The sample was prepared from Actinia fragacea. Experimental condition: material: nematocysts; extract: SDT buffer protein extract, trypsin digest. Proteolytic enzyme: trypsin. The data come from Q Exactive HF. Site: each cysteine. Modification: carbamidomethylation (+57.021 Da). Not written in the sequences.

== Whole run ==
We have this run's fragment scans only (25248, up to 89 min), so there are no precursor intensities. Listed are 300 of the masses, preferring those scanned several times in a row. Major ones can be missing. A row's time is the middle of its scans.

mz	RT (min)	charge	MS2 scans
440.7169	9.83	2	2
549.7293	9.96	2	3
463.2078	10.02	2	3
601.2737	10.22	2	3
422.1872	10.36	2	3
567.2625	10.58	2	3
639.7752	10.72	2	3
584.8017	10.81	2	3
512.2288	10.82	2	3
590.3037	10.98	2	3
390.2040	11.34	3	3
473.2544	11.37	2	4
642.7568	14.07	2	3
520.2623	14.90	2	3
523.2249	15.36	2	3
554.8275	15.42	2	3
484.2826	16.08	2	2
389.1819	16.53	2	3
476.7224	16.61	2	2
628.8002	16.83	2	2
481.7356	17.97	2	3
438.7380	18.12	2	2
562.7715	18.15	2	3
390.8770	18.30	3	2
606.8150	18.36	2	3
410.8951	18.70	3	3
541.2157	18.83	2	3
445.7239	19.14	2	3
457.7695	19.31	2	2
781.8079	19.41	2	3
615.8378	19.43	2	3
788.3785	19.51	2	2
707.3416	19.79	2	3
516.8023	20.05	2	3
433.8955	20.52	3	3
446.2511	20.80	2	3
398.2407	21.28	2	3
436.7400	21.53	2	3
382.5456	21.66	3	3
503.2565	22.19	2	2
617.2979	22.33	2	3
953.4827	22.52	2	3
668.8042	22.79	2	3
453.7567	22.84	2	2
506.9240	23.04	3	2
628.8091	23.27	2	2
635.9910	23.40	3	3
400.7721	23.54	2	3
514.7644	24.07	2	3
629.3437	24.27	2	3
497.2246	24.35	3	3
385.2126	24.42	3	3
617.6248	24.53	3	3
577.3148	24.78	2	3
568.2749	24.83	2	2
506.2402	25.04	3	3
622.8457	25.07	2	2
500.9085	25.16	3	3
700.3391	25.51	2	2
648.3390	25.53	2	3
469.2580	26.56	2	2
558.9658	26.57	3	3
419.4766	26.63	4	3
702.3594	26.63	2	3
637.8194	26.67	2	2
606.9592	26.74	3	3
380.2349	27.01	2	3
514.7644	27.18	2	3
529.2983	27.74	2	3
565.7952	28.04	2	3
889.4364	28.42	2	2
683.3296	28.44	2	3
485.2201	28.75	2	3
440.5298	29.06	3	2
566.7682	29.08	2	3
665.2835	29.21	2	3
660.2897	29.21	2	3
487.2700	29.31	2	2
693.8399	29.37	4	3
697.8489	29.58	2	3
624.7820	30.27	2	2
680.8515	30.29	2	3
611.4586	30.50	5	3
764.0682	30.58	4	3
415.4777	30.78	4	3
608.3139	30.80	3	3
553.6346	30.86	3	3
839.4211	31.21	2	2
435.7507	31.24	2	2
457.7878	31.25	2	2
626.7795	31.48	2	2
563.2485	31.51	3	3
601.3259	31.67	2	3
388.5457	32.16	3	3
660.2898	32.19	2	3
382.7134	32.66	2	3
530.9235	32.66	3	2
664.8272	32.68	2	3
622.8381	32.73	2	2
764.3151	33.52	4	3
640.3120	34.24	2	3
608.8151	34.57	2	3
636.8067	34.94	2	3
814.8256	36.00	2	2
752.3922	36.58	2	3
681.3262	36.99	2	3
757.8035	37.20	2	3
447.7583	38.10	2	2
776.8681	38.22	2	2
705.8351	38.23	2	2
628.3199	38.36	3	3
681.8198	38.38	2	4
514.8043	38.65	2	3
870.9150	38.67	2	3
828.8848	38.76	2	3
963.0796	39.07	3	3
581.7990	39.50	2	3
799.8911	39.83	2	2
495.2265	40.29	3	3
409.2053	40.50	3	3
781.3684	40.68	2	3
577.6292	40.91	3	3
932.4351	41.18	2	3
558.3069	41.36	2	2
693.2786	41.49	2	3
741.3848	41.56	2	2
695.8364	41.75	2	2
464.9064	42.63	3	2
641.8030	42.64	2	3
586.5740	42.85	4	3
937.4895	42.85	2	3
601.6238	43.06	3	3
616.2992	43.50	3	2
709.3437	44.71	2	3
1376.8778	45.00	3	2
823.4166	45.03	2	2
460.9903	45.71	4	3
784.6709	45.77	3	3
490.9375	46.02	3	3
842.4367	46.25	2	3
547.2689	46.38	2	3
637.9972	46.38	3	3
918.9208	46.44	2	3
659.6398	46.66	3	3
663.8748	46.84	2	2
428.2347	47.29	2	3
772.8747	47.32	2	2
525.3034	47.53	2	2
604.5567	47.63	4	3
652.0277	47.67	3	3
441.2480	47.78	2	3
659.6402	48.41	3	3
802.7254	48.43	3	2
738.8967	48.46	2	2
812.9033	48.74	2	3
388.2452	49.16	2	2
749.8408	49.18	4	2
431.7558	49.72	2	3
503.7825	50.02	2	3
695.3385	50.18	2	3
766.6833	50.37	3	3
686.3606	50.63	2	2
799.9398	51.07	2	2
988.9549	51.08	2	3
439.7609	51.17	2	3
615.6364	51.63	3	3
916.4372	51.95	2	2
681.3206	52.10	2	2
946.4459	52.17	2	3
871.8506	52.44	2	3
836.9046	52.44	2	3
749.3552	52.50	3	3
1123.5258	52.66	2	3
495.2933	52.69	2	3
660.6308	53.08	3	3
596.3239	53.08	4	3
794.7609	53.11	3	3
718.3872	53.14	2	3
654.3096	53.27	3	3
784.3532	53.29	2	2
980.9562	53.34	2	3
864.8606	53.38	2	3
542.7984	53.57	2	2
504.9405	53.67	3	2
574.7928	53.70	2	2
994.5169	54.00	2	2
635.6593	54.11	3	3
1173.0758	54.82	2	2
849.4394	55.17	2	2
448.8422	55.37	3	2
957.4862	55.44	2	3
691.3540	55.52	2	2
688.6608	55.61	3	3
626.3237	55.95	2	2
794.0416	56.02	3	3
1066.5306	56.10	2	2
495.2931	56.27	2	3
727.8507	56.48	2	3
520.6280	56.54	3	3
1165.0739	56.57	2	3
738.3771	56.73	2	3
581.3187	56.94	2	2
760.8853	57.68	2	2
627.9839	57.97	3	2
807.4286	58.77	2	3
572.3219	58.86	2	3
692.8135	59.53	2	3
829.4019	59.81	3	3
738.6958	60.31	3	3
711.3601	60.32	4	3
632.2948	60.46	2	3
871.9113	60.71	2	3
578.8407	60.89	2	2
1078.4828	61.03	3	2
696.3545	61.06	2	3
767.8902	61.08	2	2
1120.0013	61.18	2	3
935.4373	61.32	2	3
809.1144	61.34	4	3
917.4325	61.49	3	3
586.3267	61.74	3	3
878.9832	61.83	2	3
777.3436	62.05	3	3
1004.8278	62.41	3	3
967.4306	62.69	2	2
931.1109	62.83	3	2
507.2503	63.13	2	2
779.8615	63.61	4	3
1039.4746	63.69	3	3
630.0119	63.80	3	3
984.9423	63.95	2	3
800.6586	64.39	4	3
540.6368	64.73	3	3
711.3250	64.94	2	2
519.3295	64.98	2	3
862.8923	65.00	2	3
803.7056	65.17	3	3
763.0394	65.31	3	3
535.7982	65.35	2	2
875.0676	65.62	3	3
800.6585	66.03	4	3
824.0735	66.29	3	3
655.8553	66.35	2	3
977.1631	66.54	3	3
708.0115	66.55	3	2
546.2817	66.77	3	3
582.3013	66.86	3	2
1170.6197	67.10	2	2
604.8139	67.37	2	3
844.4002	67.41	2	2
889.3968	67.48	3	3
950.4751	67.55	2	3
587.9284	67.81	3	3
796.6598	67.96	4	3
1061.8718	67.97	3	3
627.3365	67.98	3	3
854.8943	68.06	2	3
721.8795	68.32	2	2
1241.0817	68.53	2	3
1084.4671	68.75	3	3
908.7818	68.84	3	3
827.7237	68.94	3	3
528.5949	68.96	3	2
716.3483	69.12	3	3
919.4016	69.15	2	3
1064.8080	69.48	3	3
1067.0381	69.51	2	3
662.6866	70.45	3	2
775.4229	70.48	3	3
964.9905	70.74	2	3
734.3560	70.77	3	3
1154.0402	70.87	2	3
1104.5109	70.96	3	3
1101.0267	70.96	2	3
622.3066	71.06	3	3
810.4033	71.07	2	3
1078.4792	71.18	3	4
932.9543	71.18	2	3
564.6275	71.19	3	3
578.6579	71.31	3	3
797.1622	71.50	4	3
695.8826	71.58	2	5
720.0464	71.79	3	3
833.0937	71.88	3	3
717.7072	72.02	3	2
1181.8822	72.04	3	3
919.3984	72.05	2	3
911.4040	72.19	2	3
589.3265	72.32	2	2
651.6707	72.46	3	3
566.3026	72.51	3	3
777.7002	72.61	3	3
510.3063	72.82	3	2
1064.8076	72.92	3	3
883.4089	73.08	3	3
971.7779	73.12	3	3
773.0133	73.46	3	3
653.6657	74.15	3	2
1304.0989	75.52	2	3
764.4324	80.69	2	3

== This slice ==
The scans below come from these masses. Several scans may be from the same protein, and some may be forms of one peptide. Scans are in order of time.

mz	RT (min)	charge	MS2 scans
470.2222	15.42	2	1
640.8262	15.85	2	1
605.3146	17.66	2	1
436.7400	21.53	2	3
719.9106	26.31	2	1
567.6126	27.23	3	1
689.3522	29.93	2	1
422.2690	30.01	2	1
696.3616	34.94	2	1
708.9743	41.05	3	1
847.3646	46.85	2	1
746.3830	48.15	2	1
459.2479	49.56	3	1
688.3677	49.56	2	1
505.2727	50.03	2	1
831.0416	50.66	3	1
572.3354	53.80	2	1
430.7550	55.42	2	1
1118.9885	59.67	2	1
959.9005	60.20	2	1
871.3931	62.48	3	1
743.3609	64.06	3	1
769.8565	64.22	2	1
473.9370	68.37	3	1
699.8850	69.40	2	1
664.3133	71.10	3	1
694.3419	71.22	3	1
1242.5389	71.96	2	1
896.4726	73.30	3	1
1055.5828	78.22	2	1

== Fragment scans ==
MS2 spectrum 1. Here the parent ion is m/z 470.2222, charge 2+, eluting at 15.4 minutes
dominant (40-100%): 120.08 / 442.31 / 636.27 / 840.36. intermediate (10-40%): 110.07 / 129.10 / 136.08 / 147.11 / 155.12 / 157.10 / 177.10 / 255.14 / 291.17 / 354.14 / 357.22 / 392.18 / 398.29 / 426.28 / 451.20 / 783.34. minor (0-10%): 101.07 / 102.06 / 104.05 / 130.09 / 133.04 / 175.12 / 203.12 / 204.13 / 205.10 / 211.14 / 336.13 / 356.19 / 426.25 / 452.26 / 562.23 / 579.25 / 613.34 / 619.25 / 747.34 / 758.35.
Best match: VGFGQCSGK, 99%
From: Fumarylacetoacetase (LOC116295459, A0A6P8HUT2, Actinia tenebrosa)
Labelled peaks: 120.08 immonium F | 840.36 y8 | 636.27 y6 | 783.34 y7 | 129.10 a2 | 451.20 y4 | 157.10 b2 | 177.10 int. GF-CO | 291.17 y3 | 147.11 y1 | 392.18 y7++ | 579.25 y5 | 205.10 int. GF | 130.09 y1-NH3 | 562.23 y5-NH3 | 204.13 y2 | 101.07 immonium Q | 619.25 y6-NH3 | 133.04 immonium C(cam)

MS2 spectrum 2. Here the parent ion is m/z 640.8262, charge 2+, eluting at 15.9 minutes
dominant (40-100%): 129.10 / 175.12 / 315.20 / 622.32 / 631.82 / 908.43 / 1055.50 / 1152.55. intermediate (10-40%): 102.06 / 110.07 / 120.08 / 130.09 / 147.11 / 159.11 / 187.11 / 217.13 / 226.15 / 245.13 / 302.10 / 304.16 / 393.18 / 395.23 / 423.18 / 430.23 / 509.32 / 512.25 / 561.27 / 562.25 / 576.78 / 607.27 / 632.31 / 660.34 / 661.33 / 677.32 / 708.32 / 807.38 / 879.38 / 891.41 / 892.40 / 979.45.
Best match: KPFTVTSSEER, 99%
From: Uncharacterized protein LOC116295581 (LOC116295581, A0A6P8I320, Actinia tenebrosa)
Labelled peaks: 1152.55 y10 | 908.43 y8 | 1055.50 y9 | 631.82 prec-H2O++ | 175.12 y1 | 708.32 y6 | 632.31 prec-NH3++ | 807.38 y7 | 304.16 y2 | 226.15 b2 | 217.13 int. PF-CO | 102.06 immonium E | 120.08 immonium F | 245.13 int. PF | 891.41 y8-NH3 | 607.27 y5 | 576.78 y10++

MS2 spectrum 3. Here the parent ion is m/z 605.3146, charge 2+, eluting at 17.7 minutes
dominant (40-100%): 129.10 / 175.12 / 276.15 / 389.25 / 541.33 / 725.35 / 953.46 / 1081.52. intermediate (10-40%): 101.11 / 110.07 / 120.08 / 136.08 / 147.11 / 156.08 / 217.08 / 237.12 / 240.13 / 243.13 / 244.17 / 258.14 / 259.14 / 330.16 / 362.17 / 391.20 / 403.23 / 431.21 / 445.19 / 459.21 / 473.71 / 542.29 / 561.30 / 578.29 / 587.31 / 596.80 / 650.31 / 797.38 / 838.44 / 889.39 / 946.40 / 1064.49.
Best match: KQDIFSQTSR, 99%
From: NADH-ubiquinone oxidoreductase chain 6 (ND6, A0A5J6CZ75, Actinia tenebrosa)
Labelled peaks: 953.46 y8 | 175.12 y1 | 1081.52 y9 | 725.35 y6 | 838.44 y7 | 240.13 b2-NH3 | 578.29 y5 | 596.80 prec-NH3++ | 1064.49 y9-NH3 | 120.08 immonium F | 101.11 a1

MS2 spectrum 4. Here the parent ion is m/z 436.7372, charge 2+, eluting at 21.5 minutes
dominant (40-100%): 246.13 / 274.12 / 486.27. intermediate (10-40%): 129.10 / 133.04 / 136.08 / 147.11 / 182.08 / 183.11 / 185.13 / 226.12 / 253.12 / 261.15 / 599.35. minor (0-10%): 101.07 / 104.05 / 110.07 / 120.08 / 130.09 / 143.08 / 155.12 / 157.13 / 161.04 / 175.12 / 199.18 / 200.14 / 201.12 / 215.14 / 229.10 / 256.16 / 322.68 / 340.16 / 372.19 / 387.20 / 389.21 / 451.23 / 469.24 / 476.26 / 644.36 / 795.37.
Best match: CLIPQNK, 99%
From: Fumarylacetoacetase (LOC116295459, A0A6P8HUT2, Actinia tenebrosa)
Labelled peaks: 246.13 a2 | 486.27 y4 | 274.12 b2 | 129.10 y1-H2O | 599.35 y5 | 261.15 y2 | 226.12 int. PQ | 133.04 a1 | 147.11 y1 | 387.20 b3 | 340.16 int. PQN | 372.19 y3-NH3 | 130.09 y1-NH3 | 469.24 y4-NH3 | 101.07 immonium Q | 389.21 y3

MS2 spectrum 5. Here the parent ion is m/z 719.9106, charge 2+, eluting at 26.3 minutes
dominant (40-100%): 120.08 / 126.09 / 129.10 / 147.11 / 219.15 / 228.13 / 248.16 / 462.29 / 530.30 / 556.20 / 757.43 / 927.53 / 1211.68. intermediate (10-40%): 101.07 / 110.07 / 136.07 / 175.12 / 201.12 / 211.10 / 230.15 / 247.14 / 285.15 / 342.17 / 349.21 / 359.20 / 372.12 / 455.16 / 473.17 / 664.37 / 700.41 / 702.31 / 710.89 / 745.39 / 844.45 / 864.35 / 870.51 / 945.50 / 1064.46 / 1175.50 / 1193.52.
Best match: unidentified

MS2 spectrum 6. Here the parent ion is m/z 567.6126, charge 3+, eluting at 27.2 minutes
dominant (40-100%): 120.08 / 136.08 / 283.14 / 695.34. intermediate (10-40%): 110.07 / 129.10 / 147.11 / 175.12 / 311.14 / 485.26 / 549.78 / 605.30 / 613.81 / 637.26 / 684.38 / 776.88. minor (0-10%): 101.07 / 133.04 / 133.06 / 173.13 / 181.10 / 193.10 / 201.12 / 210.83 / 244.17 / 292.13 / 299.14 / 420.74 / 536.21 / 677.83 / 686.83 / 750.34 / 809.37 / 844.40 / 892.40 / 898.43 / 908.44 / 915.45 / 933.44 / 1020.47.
Best match: no confident match

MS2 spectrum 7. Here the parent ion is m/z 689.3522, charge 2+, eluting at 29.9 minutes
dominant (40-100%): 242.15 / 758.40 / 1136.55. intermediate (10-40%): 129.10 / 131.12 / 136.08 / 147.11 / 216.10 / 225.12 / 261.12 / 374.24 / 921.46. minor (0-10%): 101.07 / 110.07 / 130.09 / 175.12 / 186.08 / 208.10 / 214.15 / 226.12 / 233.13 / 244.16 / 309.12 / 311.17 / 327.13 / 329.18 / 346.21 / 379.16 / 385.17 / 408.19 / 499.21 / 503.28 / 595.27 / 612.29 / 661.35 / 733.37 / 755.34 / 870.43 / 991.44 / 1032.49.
Best match: LQSQYPSAENLK, 99%
From: Dedicator of cytokinesis protein 1-like (LOC116287091, A0A6P8H1P1, Actinia tenebrosa)
Labelled peaks: 758.40 y7 | 1136.55 y10 | 242.15 b2 | 921.46 y8 | 129.10 y1-H2O | 216.10 int. QS | 225.12 b2-NH3 | 136.08 immonium Y | 147.11 y1 | 261.12 int. YP | 374.24 y3 | 329.18 b3 | 503.28 y4 | 612.29 int. PSAENL | 661.35 y6 | 233.13 int. YP-CO | 101.07 immonium Q | 499.21 int. PSAEN | 379.16 int. SQY | 130.09 y1-NH3 | 311.17 b3-H2O | 1032.49 y9-NH3 | 385.17 int. PSAE | 214.15 a2

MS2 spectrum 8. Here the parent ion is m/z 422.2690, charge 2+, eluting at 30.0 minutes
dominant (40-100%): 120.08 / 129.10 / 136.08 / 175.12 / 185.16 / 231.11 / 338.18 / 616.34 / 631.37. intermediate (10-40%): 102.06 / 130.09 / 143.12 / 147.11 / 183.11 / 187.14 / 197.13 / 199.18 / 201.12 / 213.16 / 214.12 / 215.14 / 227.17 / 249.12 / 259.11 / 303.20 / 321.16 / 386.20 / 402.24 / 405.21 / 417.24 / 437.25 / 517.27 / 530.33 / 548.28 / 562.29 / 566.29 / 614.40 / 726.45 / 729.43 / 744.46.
Best match: VNVAVTIK, 90%
From: Mucin-1-like (LOC116298434, A0A6P8I5X2, Actinia tenebrosa)
Labelled peaks: 129.10 y1-H2O | 744.46 y7 | 147.11 y1 | 130.09 y1-NH3 | 726.45 y7-H2O | 214.12 b2

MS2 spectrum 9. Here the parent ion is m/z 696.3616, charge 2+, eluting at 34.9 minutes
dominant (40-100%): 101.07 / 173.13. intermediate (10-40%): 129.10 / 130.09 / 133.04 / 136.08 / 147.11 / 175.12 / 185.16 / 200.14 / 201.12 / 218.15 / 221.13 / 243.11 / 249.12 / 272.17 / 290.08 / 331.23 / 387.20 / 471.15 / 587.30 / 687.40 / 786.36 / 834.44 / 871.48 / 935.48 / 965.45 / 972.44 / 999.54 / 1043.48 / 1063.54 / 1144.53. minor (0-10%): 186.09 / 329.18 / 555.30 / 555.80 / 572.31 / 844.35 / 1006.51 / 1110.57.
Best match: SIQGATM(ox)ENILAK, 99%
From: Large ribosomal subunit protein eL24 (LOC116303605, A0A6P8IQ63, Actinia tenebrosa)
Labelled peaks: 173.13 a2 | 101.07 immonium Q | 129.10 y1-H2O | 587.30 y11-H2O++ | 147.11 y1 | 1063.54 y10 | 218.15 y2 | 201.12 b2 | 999.54 y10-CH4SO | 935.48 y8 | 331.23 y3 | 130.09 y1-NH3 | 687.40 y6 | 834.44 y7 | 200.14 y2-H2O | 1043.48 b10-H2O | 871.48 y8-CH4SO | 186.09 int. QG | 329.18 b3 | 1110.57 b11-CH4SO | 1006.51 y9

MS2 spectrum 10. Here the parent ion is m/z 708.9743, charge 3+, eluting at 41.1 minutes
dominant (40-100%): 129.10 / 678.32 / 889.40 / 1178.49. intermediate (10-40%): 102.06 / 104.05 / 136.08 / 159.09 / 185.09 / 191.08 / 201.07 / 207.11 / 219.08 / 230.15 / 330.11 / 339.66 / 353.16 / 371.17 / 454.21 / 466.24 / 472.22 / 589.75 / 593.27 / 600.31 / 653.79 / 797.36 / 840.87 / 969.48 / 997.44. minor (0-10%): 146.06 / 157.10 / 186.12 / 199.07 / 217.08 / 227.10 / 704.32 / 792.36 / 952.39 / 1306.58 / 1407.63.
Best match: MSEPSWTKPECNPDGSFR, 99%
From: Uncharacterized protein LOC116308981 (LOC116308981, A0A6P8J6G1, Actinia tenebrosa)
Labelled peaks: 1178.49 y10 | 889.40 y15++ | 678.32 y6 | 466.24 y4 | 104.05 immonium M | 201.07 b2-H2O | 330.11 b3-H2O | 840.87 y14++ | 219.08 b2 | 102.06 immonium E | 159.09 immonium W | 230.15 int. TK | 653.79 y11++ | 593.27 y15+++ | 191.08 a2 | 797.36 y13++ | 185.09 int. PS | 339.66 y6++ | 589.75 y10++ | 997.44 y17++ | 600.31 int. PSWTK | 371.17 int. PSW | 472.22 int. PSWT | 353.16 int. PSW-H2O | 952.39 y8 | 1306.58 y11 | 704.32 y12++ | 199.07 int. SE-H2O | 1407.63 y12 | 157.10 int. PS-CO | 792.36 y7 | 227.10 int. EP | 217.08 int. SE

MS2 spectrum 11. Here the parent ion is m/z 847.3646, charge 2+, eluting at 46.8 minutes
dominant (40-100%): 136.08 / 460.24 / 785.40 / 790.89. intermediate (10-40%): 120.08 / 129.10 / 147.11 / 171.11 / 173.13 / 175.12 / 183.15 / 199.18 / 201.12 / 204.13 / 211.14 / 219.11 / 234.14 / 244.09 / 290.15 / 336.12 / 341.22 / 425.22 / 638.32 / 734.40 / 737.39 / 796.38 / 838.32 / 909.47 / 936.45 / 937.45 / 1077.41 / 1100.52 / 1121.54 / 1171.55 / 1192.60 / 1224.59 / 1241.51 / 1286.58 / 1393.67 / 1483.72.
Best match: no reliable match

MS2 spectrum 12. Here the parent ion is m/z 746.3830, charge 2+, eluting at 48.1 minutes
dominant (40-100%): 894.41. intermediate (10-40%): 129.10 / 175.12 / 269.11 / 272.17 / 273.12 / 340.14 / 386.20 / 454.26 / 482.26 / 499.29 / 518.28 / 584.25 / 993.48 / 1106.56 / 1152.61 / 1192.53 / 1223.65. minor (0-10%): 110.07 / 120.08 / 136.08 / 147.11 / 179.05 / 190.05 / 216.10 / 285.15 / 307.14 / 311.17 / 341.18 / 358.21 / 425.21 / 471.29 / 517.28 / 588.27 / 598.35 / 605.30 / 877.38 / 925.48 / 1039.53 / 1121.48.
Best match: TGNLLVPNVNYCK, 99%
From: deoxyhypusine synthase (LOC116304187, A0A6P8IU72, Actinia tenebrosa)
Labelled peaks: 894.41 y7 | 273.12 b3 | 993.48 y8 | 386.20 b4 | 129.10 y1-H2O | 584.25 y4 | 1106.56 y9 | 482.26 b5-NH3 | 499.29 b5 | 136.08 immonium Y | 588.27 int. PNVNY | 358.21 a4 | 877.38 y7-NH3 | 311.17 int. VPN | 471.29 a5 | 307.14 y2 | 285.15 int. GNL | 147.11 y1 | 598.35 b6 | 425.21 int. PNVN

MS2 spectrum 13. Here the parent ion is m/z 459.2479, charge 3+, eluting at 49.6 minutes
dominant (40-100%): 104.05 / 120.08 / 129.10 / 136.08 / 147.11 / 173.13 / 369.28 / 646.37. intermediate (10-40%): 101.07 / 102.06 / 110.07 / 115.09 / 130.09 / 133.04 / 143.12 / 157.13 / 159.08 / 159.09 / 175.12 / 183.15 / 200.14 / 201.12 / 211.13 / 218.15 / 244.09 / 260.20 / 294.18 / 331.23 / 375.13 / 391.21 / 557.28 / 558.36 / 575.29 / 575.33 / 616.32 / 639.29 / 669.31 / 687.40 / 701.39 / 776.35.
Against scan 9, this peptide measures about 15.99 Da lighter. Shared peaks include that scan's b2, y1, y2, y3 and y6.
Best match: SIQGATMENILAK, 99%
From: Large ribosomal subunit protein eL24 (LOC116303605, A0A6P8IQ63, Actinia tenebrosa)
Labelled peaks: 173.13 a2 | 129.10 y1-H2O | 104.05 immonium M | 147.11 y1 | 218.15 y2 | 102.06 immonium E | 130.09 y1-NH3 | 687.40 y6 | 331.23 y3 | 201.12 b2 | 101.07 immonium Q | 558.36 y5 | 375.13 int. MEN | 200.14 y2-H2O

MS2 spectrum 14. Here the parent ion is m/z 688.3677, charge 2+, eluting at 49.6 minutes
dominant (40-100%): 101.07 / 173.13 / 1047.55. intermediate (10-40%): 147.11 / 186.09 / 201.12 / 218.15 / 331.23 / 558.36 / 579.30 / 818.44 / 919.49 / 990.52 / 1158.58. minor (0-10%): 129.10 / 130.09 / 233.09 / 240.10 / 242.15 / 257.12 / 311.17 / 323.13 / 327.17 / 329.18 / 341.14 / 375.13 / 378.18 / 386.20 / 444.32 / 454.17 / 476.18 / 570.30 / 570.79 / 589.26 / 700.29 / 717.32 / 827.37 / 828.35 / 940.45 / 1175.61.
Same neutral mass as scan 13, in a different charge state and at about the same time. Shared peaks include scan 13's b2, y1, y2, y3 and y5.
Best match: SIQGATMENILAK, 99%
From: Large ribosomal subunit protein eL24 (LOC116303605, A0A6P8IQ63, Actinia tenebrosa)
Labelled peaks: 173.13 a2 | 1047.55 y10 | 101.07 immonium Q | 579.30 y11-H2O++ | 919.49 y8 | 201.12 b2 | 218.15 y2 | 818.44 y7 | 331.23 y3 | 147.11 y1 | 1158.58 b11 | 990.52 y9 | 558.36 y5 | 186.09 int. QG | 1175.61 y11 | 329.18 b3 | 129.10 y1-H2O | 257.12 int. QGA | 444.32 y4 | 130.09 y1-NH3 | 386.20 b4 | 476.18 int. TMEN | 311.17 b3-H2O | 242.15 int. IQ | 375.13 int. MEN | 233.09 int. TM

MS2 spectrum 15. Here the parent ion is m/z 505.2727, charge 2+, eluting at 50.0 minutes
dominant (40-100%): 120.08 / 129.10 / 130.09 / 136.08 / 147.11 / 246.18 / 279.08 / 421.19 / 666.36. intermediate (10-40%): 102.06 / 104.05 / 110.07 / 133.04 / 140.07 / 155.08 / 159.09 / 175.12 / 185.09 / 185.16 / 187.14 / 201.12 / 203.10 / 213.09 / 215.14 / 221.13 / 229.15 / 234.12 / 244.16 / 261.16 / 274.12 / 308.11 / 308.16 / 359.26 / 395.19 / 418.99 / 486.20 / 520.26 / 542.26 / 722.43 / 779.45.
Best match: ETICFLVK, 90%
From: deoxyhypusine synthase (LOC116304187, A0A6P8IU72, Actinia tenebrosa)
Labelled peaks: 666.36 y5 | 120.08 immonium F | 147.11 y1 | 129.10 y1-H2O | 421.19 int. ICF | 246.18 y2 | 130.09 y1-NH3 | 229.15 y2-NH3 | 779.45 y6 | 308.11 int. CF | 133.04 immonium C(cam) | 102.06 a1 | 359.26 y3 | 213.09 b2-H2O | 187.14 int. TI-CO | 274.12 int. IC | 203.10 a2 | 261.16 int. FL | 215.14 int. TI | 520.26 int. CFLV | 486.20 b4-H2O

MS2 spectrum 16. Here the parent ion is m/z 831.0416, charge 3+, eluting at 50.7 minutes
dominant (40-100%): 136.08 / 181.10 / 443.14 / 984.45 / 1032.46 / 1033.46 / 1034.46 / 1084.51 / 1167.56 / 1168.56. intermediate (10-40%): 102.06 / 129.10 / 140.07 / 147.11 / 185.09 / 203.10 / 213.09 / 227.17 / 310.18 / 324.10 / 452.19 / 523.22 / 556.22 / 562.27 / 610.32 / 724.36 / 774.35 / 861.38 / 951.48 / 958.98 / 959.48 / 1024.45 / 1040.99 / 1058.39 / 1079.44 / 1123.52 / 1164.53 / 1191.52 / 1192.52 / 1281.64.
Best match: YCSINSQRPFDVYSPDNCLR, 90%
From: Uncharacterized protein LOC116295581 (LOC116295581, A0A6P8I320, Actinia tenebrosa)
Labelled peaks: 1084.51 y18++ | 136.08 immonium Y | 984.45 y16++ | 774.35 y6 | 324.10 b2 | 861.38 y7 | 1123.52 y9 | 562.27 y4 | 1024.45 y8 | 1040.99 y17++ | 1164.53 y19++

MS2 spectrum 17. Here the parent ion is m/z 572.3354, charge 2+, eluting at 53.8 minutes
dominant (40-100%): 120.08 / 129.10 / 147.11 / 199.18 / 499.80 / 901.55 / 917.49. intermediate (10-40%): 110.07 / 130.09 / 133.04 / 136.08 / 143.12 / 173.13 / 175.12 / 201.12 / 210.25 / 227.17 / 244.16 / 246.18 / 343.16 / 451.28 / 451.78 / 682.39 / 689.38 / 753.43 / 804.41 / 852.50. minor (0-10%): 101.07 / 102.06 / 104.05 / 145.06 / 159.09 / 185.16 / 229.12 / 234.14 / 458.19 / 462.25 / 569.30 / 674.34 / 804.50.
Best match: IIIDNIDISK, 99%
From: ABC-type glutathione-S-conjugate transporter (LOC116303132, A0A6P8INL7, Actinia tenebrosa)
Labelled peaks: 199.18 a2 | 129.10 y1-H2O | 917.49 y8 | 147.11 y1 | 227.17 b2 | 804.41 y7 | 130.09 y1-NH3 | 689.38 y6 | 343.16 int. IDN | 458.19 int. DNID | 462.25 y4 | 234.14 y2

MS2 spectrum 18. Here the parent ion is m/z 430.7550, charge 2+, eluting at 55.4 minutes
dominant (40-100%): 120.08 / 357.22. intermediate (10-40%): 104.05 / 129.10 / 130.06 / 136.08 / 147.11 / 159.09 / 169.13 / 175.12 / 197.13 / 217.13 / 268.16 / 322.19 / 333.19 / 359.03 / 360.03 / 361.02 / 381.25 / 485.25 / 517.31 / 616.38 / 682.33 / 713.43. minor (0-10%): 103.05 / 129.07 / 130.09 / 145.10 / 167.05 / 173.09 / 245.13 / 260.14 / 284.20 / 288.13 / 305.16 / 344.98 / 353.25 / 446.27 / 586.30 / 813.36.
Best match: FPVAIWK, 99%
From: Myotubularin-related protein 13-like (LOC116295997, A0A6P8I4X6, Actinia tenebrosa)
Labelled peaks: 120.08 immonium F | 357.22 y6++ | 517.31 y4 | 333.19 y2 | 169.13 int. PV-CO | 616.38 y5 | 713.43 y6 | 268.16 int. PVA | 159.09 immonium W | 197.13 int. PV | 129.10 y1-H2O | 147.11 y1 | 217.13 a2 | 381.25 int. PVAI | 446.27 y3 | 130.09 y1-NH3 | 245.13 b2 | 284.20 int. VAI

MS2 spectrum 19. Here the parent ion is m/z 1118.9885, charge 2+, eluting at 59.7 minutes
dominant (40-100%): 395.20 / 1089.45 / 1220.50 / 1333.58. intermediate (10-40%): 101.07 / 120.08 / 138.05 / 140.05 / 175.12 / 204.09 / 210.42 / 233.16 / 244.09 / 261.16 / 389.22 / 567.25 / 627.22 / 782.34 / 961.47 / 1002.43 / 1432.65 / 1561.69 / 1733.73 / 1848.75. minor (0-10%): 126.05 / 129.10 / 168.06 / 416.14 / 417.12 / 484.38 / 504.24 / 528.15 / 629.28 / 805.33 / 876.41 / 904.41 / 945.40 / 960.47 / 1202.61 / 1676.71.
Best match: FLQDGDEVIMSGYSQGDGYR, 90%
From: Fumarylacetoacetase (LOC116295459, A0A6P8HUT2, Actinia tenebrosa)
Labelled peaks: 1220.50 y11 | 1333.58 y12 | 1089.45 y10 | 395.20 y3 | 1002.43 y9 | 1432.65 y13 | 233.16 a2 | 782.34 y7 | 1848.75 y17 | 120.08 immonium F | 1733.73 y16 | 244.09 int. QD | 101.07 immonium Q | 175.12 y1 | 1561.69 y14 | 261.16 b2 | 389.22 b3 | 567.25 y5 | 504.24 b4 | 416.14 int. QDGD | 945.40 y8 | 1676.71 y15 | 417.12 int. DGDE | 904.41 b8 | 805.33 b7 | 876.41 a8

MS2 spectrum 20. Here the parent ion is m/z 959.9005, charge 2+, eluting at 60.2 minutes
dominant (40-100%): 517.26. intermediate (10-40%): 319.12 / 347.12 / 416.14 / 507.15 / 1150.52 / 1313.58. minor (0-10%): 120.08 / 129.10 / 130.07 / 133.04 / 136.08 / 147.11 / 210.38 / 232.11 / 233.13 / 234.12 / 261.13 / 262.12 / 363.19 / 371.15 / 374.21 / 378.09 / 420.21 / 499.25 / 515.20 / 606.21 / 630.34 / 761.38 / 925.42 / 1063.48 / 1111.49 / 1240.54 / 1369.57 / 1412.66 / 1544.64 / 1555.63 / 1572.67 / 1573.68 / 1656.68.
Best match: CWCVYSNGMMIPGSEK, 99%
From: Uncharacterized protein LOC116308981 (LOC116308981, A0A6P8J6G1, Actinia tenebrosa)
Labelled peaks: 517.26 y5 | 507.15 b3 | 319.12 a2 | 347.12 b2 | 1313.58 y12 | 1150.52 y11 | 499.25 y5-H2O | 630.34 y6 | 133.04 a1 | 371.15 int. PGSE | 1412.66 y13 | 420.21 y4 | 1063.48 y10 | 1573.68 y14 13C | 761.38 y7 | 1572.67 y14 | 129.10 y1-H2O | 147.11 y1 | 363.19 y3 | 606.21 b4 | 136.08 immonium Y

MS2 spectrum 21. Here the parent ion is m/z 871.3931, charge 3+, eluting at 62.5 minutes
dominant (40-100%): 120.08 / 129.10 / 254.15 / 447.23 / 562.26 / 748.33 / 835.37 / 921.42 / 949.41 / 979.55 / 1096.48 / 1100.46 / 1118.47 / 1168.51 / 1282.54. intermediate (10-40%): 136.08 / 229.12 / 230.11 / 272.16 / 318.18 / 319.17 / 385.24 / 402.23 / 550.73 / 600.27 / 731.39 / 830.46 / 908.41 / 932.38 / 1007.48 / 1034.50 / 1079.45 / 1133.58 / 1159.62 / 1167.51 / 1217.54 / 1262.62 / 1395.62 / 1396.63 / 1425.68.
Best match: KMAQEQEEGSVLDAFNSWDQSGR, 99%
From: Calmodulin-like protein 12 (LOC116305655, A0A6P8IVY0, Actinia tenebrosa)
Labelled peaks: 949.41 y8 | 835.37 y7 | 1096.48 y9 | 562.26 y5 | 1282.54 y11 | 120.08 immonium F | 447.23 y4 | 748.33 y6 | 1168.51 y21-NH3++ | 1100.46 b10-H2O | 1118.47 b10 | 1167.51 y10 | 1217.54 b11 | 550.73 b10-H2O++ | 319.17 y3 | 1396.63 y12 13C | 932.38 y8-NH3 | 1395.62 y12 | 229.12 int. LD | 1079.45 y9-NH3 | 600.27 b11-H2O++

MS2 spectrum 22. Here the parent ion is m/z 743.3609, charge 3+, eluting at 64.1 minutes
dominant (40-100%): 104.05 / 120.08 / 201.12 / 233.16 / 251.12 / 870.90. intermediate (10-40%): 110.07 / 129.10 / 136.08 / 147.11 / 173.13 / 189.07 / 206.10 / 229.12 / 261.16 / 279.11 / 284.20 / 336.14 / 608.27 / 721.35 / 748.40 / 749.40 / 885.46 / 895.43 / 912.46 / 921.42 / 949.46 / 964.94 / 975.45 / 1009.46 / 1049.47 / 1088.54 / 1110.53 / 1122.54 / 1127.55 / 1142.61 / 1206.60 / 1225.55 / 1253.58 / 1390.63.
Best match: VSLSTPEDFFTAVDKQDSNK, 90%
From: alpha-mannosidase (LOC116306334, A0A6P8J3R6, Actinia tenebrosa)
Labelled peaks: 120.08 immonium F | 870.90 y15++ | 129.10 y1-H2O | 975.45 b18-H2O++ | 147.11 y1 | 1088.54 y10-NH3 | 261.16 y2 | 921.42 y16++ | 964.94 y17++

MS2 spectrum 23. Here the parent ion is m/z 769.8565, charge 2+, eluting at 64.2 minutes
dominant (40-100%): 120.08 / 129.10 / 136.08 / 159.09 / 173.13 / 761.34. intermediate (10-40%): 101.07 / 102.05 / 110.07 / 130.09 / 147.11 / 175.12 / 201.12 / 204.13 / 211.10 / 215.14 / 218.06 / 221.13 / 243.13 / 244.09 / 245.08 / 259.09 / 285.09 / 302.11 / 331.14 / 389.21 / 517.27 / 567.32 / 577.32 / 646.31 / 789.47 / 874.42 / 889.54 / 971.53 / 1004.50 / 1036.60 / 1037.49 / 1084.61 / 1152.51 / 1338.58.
Best match: SLWDYIDEQNQK, 99%
From: Myotubularin-related protein 13-like (LOC116295997, A0A6P8I4X6, Actinia tenebrosa)
Labelled peaks: 159.09 immonium W | 136.08 immonium Y | 173.13 a2 | 761.34 y6 | 129.10 y1-H2O | 874.42 y7 | 1152.51 y9 | 147.11 y1 | 201.12 b2 | 302.11 int. WD | 1037.49 y8 | 102.05 immonium E | 101.07 immonium Q | 130.09 y1-NH3 | 389.21 y3 | 1338.58 y10 | 245.08 int. DE | 646.31 y5 | 517.27 y4

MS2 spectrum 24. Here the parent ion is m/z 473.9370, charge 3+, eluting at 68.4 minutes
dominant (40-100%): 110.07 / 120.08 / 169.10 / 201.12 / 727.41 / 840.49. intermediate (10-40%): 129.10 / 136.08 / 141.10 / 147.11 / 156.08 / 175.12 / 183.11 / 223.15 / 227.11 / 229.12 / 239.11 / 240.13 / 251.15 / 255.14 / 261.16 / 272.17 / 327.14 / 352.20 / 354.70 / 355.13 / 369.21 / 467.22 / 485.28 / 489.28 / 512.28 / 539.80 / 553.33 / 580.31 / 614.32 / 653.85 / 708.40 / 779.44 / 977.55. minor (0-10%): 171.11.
Best match: LDITHILENVPR, 99%
From: ubiquitinyl hydrolase 1 (LOC116288520, A0A6P8H4A9, Actinia tenebrosa)
Labelled peaks: 727.41 y6 | 840.49 y7 | 110.07 immonium H | 201.12 a2 | 614.32 y5 | 175.12 y1 | 489.28 y8++ | 653.85 y11++ | 485.28 y4 | 352.20 int. ITH | 239.11 int. TH | 229.12 b2 | 272.17 y2 | 977.55 y8 | 251.15 int. HI | 539.80 y9++ | 467.22 int. DITH | 580.31 b5 | 223.15 int. HI-CO | 255.14 y2-NH3

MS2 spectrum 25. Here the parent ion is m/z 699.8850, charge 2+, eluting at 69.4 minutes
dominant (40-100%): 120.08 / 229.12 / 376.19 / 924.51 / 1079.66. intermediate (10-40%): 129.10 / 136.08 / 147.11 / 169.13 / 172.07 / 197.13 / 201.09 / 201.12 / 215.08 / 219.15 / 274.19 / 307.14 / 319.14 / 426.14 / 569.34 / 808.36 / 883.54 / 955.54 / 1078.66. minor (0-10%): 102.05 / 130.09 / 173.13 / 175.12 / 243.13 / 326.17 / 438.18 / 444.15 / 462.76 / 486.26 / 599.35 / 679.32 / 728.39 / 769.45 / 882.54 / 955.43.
Best match: VEFVPVELPDVR, 99%
From: Myotubularin-related protein 13-like (LOC116295997, A0A6P8I4X6, Actinia tenebrosa)
Labelled peaks: 924.51 y8 | 229.12 b2 | 120.08 immonium F | 376.19 b3 | 274.19 y2 | 169.13 int. VP-CO | 201.12 a2 | 197.13 int. VP | 175.12 y1 | 728.39 y6 | 102.05 immonium E | 326.17 int. PVE | 599.35 y5 | 243.13 int. EL | 462.76 y8++ | 486.26 y4
Probably mixed in: NGFPVLTVPLPSR, charge 2, m/z 698.90; its peaks: 172.07 b2 | 319.14 b3 | 569.34 y5 | 769.45 y7 | 882.54 y8 | 1078.66 y10

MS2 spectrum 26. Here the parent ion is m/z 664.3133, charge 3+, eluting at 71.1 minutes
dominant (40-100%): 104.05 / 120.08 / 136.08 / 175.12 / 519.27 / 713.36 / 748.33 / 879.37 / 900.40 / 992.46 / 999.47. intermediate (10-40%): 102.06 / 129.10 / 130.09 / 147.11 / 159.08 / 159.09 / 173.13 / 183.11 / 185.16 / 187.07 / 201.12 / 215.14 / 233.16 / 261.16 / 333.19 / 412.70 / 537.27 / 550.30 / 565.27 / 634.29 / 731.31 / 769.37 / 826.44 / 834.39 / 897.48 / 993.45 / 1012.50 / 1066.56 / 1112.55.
Best match: AQDHIFGMVLMNDWSAR, 99%
From: Fumarylacetoacetase (LOC116295459, A0A6P8HUT2, Actinia tenebrosa)
Labelled peaks: 879.37 y7 | 748.33 y6 | 900.40 b8 | 120.08 immonium F | 999.47 b9 | 519.27 y4 | 104.05 immonium M | 992.46 y8 | 175.12 y1 | 634.29 y5 | 565.27 b5 | 769.37 b7 | 159.08 int. SA | 159.09 immonium W | 233.16 int. IF-CO | 333.19 y3 | 537.27 a5 | 731.31 y6-NH3 | 1112.55 b10 | 261.16 int. IF
Probably mixed in: DAEDALYFLDR, charge 2, m/z 664.31; its peaks: 187.07 b2 | 550.30 y4 | 713.36 y5 | 826.44 y6 | 897.48 y7 | 1012.50 y8

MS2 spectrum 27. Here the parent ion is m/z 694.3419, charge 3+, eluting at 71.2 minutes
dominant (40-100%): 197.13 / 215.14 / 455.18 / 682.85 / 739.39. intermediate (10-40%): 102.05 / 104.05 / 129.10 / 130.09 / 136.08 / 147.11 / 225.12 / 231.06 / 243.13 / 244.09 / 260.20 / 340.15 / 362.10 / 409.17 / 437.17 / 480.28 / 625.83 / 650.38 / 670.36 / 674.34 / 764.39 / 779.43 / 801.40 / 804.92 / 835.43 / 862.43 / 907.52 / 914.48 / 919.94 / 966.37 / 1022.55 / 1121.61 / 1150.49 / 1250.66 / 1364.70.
Best match: ELDDMINEVDKEGLGYIK, 99%
From: Calmodulin-like protein 12 (LOC116305655, A0A6P8IVY0, Actinia tenebrosa)
Labelled peaks: 215.14 a2 | 455.18 b4-H2O | 682.85 y12++ | 739.39 y13++ | 225.12 b2-H2O | 1022.55 y9 | 147.11 y1 | 919.94 y16++ | 104.05 immonium M | 1121.61 y10 | 1364.70 y12 | 129.10 y1-H2O | 136.08 immonium Y | 362.10 int. DDM | 650.38 y6 | 231.06 int. DD | 804.92 y14++ | 340.15 b3-H2O | 244.09 int. NE | 862.43 y15++ | 779.43 y7 | 260.20 y2 | 907.52 y8 | 480.28 y4 | 102.05 a1 | 130.09 y1-NH3 | 1250.66 y11 | 243.13 b2 | 674.34 y12-NH3++ | 625.83 y11++

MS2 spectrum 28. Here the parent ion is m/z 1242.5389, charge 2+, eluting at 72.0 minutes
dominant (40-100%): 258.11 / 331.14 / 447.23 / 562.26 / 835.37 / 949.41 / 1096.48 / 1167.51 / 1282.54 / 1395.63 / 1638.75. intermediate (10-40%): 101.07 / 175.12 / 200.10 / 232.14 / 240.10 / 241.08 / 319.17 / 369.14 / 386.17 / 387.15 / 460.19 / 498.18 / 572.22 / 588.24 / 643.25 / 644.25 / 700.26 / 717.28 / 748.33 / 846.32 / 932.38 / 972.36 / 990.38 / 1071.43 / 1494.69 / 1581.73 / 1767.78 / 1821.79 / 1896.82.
Relative to scan 21, the neutral mass is about 128.09 Da lighter. Shared peaks include that scan's y5, y6, y7, y8, y9, y10, y11 and y12. Shifted by that mass: scan 21's b10 to 990.38 (b9 here).
Best match: MAQEQEEGSVLDAFNSWDQSGR, 99%
From: Calmodulin-like protein 12 (LOC116305655, A0A6P8IVY0, Actinia tenebrosa)
Labelled peaks: 1395.63 y12 | 1282.54 y11 | 1167.51 y10 | 949.41 y8 | 1096.48 y9 | 447.23 y4 | 1638.75 y15 | 835.37 y7 | 562.26 y5 | 258.11 int. QE | 331.14 b3 | 1494.69 y13 | 101.07 immonium Q | 1767.78 y16 | 748.33 y6 | 319.17 y3 | 717.28 b6 | 369.14 int. EQE-H2O | 1581.73 y14 | 588.24 b5 | 460.19 b4 | 232.14 y2 | 386.17 int. QEQ | 387.15 int. EQE | 1896.82 y17 | 846.32 b7 | 972.36 b9-H2O | 200.10 int. AQ | 175.12 y1 | 1071.43 b10-H2O | 990.38 b9 | 700.26 b6-NH3 | 240.10 int. QE-H2O | 932.38 y8-NH3

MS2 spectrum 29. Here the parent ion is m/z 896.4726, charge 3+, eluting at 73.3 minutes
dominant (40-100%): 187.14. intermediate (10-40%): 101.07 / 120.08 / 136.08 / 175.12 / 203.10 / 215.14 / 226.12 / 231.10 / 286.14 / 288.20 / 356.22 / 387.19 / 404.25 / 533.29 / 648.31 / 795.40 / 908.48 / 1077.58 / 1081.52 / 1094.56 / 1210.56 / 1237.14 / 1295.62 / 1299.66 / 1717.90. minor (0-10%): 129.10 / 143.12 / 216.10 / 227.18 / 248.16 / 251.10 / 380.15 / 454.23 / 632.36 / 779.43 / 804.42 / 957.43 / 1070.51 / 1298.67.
Best match: TLGDLFVSHPQLSSQGQLFVEGVTK, 90%
From: Dedicator of cytokinesis protein 1-like (LOC116287091, A0A6P8H1P1, Actinia tenebrosa)
Labelled peaks: 187.14 a2 | 215.14 b2 | 1237.14 y23++ | 1717.90 y16 | 1077.58 y10 | 226.12 int. PQ | 101.07 immonium Q | 1094.56 y20++ | 387.19 b4 | 404.25 y4 | 120.08 immonium F | 533.29 y5 | 286.14 int. LGD | 779.43 y7 | 129.10 y1-H2O | 632.36 y6 | 216.10 int. SQ | 248.16 y2

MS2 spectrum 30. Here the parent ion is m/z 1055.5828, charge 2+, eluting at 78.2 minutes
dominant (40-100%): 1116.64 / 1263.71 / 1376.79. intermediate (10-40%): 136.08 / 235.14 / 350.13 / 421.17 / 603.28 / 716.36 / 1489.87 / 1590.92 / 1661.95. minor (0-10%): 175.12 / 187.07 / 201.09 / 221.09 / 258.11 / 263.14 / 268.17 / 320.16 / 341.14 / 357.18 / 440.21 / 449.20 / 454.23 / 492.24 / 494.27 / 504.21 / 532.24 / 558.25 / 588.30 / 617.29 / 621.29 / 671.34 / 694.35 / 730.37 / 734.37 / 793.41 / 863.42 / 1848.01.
Best match: VYGEATIIFPLLVAETFAR, 99%
From: deoxyhypusine synthase (LOC116304187, A0A6P8IU72, Actinia tenebrosa)
Labelled peaks: 1263.71 y11 | 1116.64 y10 | 1376.79 y12 | 1489.87 y13 | 1590.92 y14 | 716.36 b7-H2O | 136.08 immonium Y | 603.28 b6-H2O | 235.14 a2 | 421.17 int. YGEA | 1661.95 y15 | 350.13 int. YGE | 694.35 y6 | 320.16 b3 | 258.11 int. GEA | 263.14 b2 | 734.37 b7 | 175.12 y1 | 793.41 y7 | 449.20 b4 | 494.27 y4 | 221.09 int. YG | 187.07 int. GE | 621.29 b6 | 1848.01 y17 | 201.09 int. EA

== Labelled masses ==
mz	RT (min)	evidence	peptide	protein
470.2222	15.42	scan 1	VGFGQCSGK	Fumarylacetoacetase (A0A6P8HUT2)
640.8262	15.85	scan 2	KPFTVTSSEER	Uncharacterized protein LOC116295581 (A0A6P8I320)
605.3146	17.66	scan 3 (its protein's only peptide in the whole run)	KQDIFSQTSR	ND6 (rests on one peptide)
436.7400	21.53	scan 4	CLIPQNK	Fumarylacetoacetase (A0A6P8HUT2)
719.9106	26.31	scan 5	unknown	-
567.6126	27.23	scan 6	unknown	-
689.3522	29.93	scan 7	LQSQYPSAENLK	Dedicator of cytokinesis protein 1-like (A0A6P8H1P1)
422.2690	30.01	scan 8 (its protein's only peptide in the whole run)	VNVAVTIK	Mucin-1-like (A0A6P8I5X2) (rests on one peptide)
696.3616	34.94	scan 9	SIQGATM(ox)ENILAK	Large ribosomal subunit protein eL24 (A0A6P8IQ63)
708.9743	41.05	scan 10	MSEPSWTKPECNPDGSFR	Uncharacterized protein LOC116308981 (A0A6P8J6G1)
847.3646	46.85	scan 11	unknown	-
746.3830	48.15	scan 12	TGNLLVPNVNYCK	deoxyhypusine synthase (A0A6P8IU72)
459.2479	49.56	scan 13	SIQGATMENILAK	Large ribosomal subunit protein eL24 (A0A6P8IQ63)
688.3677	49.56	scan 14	SIQGATMENILAK	Large ribosomal subunit protein eL24 (A0A6P8IQ63)
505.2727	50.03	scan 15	ETICFLVK	deoxyhypusine synthase (A0A6P8IU72)
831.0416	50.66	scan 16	YCSINSQRPFDVYSPDNCLR	Uncharacterized protein LOC116295581 (A0A6P8I320)
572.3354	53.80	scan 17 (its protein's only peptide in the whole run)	IIIDNIDISK	ABC-type glutathione-S-conjugate transporter (A0A6P8INL7) (rests on one peptide)
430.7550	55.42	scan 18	FPVAIWK	Myotubularin-related protein 13-like (A0A6P8I4X6)
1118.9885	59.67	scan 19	FLQDGDEVIMSGYSQGDGYR	Fumarylacetoacetase (A0A6P8HUT2)
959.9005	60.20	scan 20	CWCVYSNGMMIPGSEK	Uncharacterized protein LOC116308981 (A0A6P8J6G1)
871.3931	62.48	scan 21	KMAQEQEEGSVLDAFNSWDQSGR	Calmodulin-like protein 12 (A0A6P8IVY0)
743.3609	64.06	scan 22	VSLSTPEDFFTAVDKQDSNK	alpha-mannosidase (A0A6P8J3R6)
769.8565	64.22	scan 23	SLWDYIDEQNQK	Myotubularin-related protein 13-like (A0A6P8I4X6)
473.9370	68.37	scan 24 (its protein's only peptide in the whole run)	LDITHILENVPR	ubiquitinyl hydrolase 1 (A0A6P8H4A9) (rests on one peptide)
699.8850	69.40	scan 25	VEFVPVELPDVR	Myotubularin-related protein 13-like (A0A6P8I4X6)
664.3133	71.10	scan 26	AQDHIFGMVLMNDWSAR	Fumarylacetoacetase (A0A6P8HUT2)
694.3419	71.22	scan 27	ELDDMINEVDKEGLGYIK	Calmodulin-like protein 12 (A0A6P8IVY0)
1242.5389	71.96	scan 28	MAQEQEEGSVLDAFNSWDQSGR	Calmodulin-like protein 12 (A0A6P8IVY0)
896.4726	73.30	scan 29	TLGDLFVSHPQLSSQGQLFVEGVTK	Dedicator of cytokinesis protein 1-like (A0A6P8H1P1)
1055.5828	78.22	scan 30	VYGEATIIFPLLVAETFAR	deoxyhypusine synthase (A0A6P8IU72)

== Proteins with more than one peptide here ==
- Scans 1, 4, 19 and 26: 4 peptides of Fumarylacetoacetase (LOC116295459, A0A6P8HUT2, Actinia tenebrosa). These scans cover residues 106-112, 221-237 and 383-411 of its 418 residues.
- Scans 2 and 16: 2 peptides of Uncharacterized protein LOC116295581 (LOC116295581, A0A6P8I320, Actinia tenebrosa). These scans cover residues 118-137 and 257-267 of its 491 residues.
- Scans 7 and 29: 2 peptides of Dedicator of cytokinesis protein 1-like (LOC116287091, A0A6P8H1P1, Actinia tenebrosa). These scans cover residues 1138-1162 and 1358-1369 of its 1759 residues.
- Scans 10 and 20: 2 peptides of Uncharacterized protein LOC116308981 (LOC116308981, A0A6P8J6G1, Actinia tenebrosa). These scans cover residues 60-77 and 89-104 of its 396 residues.
- Scans 12, 15 and 30: 3 peptides of deoxyhypusine synthase (LOC116304187, A0A6P8IU72, Actinia tenebrosa). These scans cover residues 111-118, 163-175 and 336-354 of its 356 residues.
- Scans 18, 23 and 25: 3 peptides of Myotubularin-related protein 13-like (LOC116295997, A0A6P8I4X6, Actinia tenebrosa). These scans cover residues 1255-1261, 1386-1397 and 1586-1597 of its 1943 residues.
- Scans 21, 27 and 28: 3 peptides of Calmodulin-like protein 12 (LOC116305655, A0A6P8IVY0, Actinia tenebrosa). These scans cover residues 78-100 and 229-246 of its 327 residues.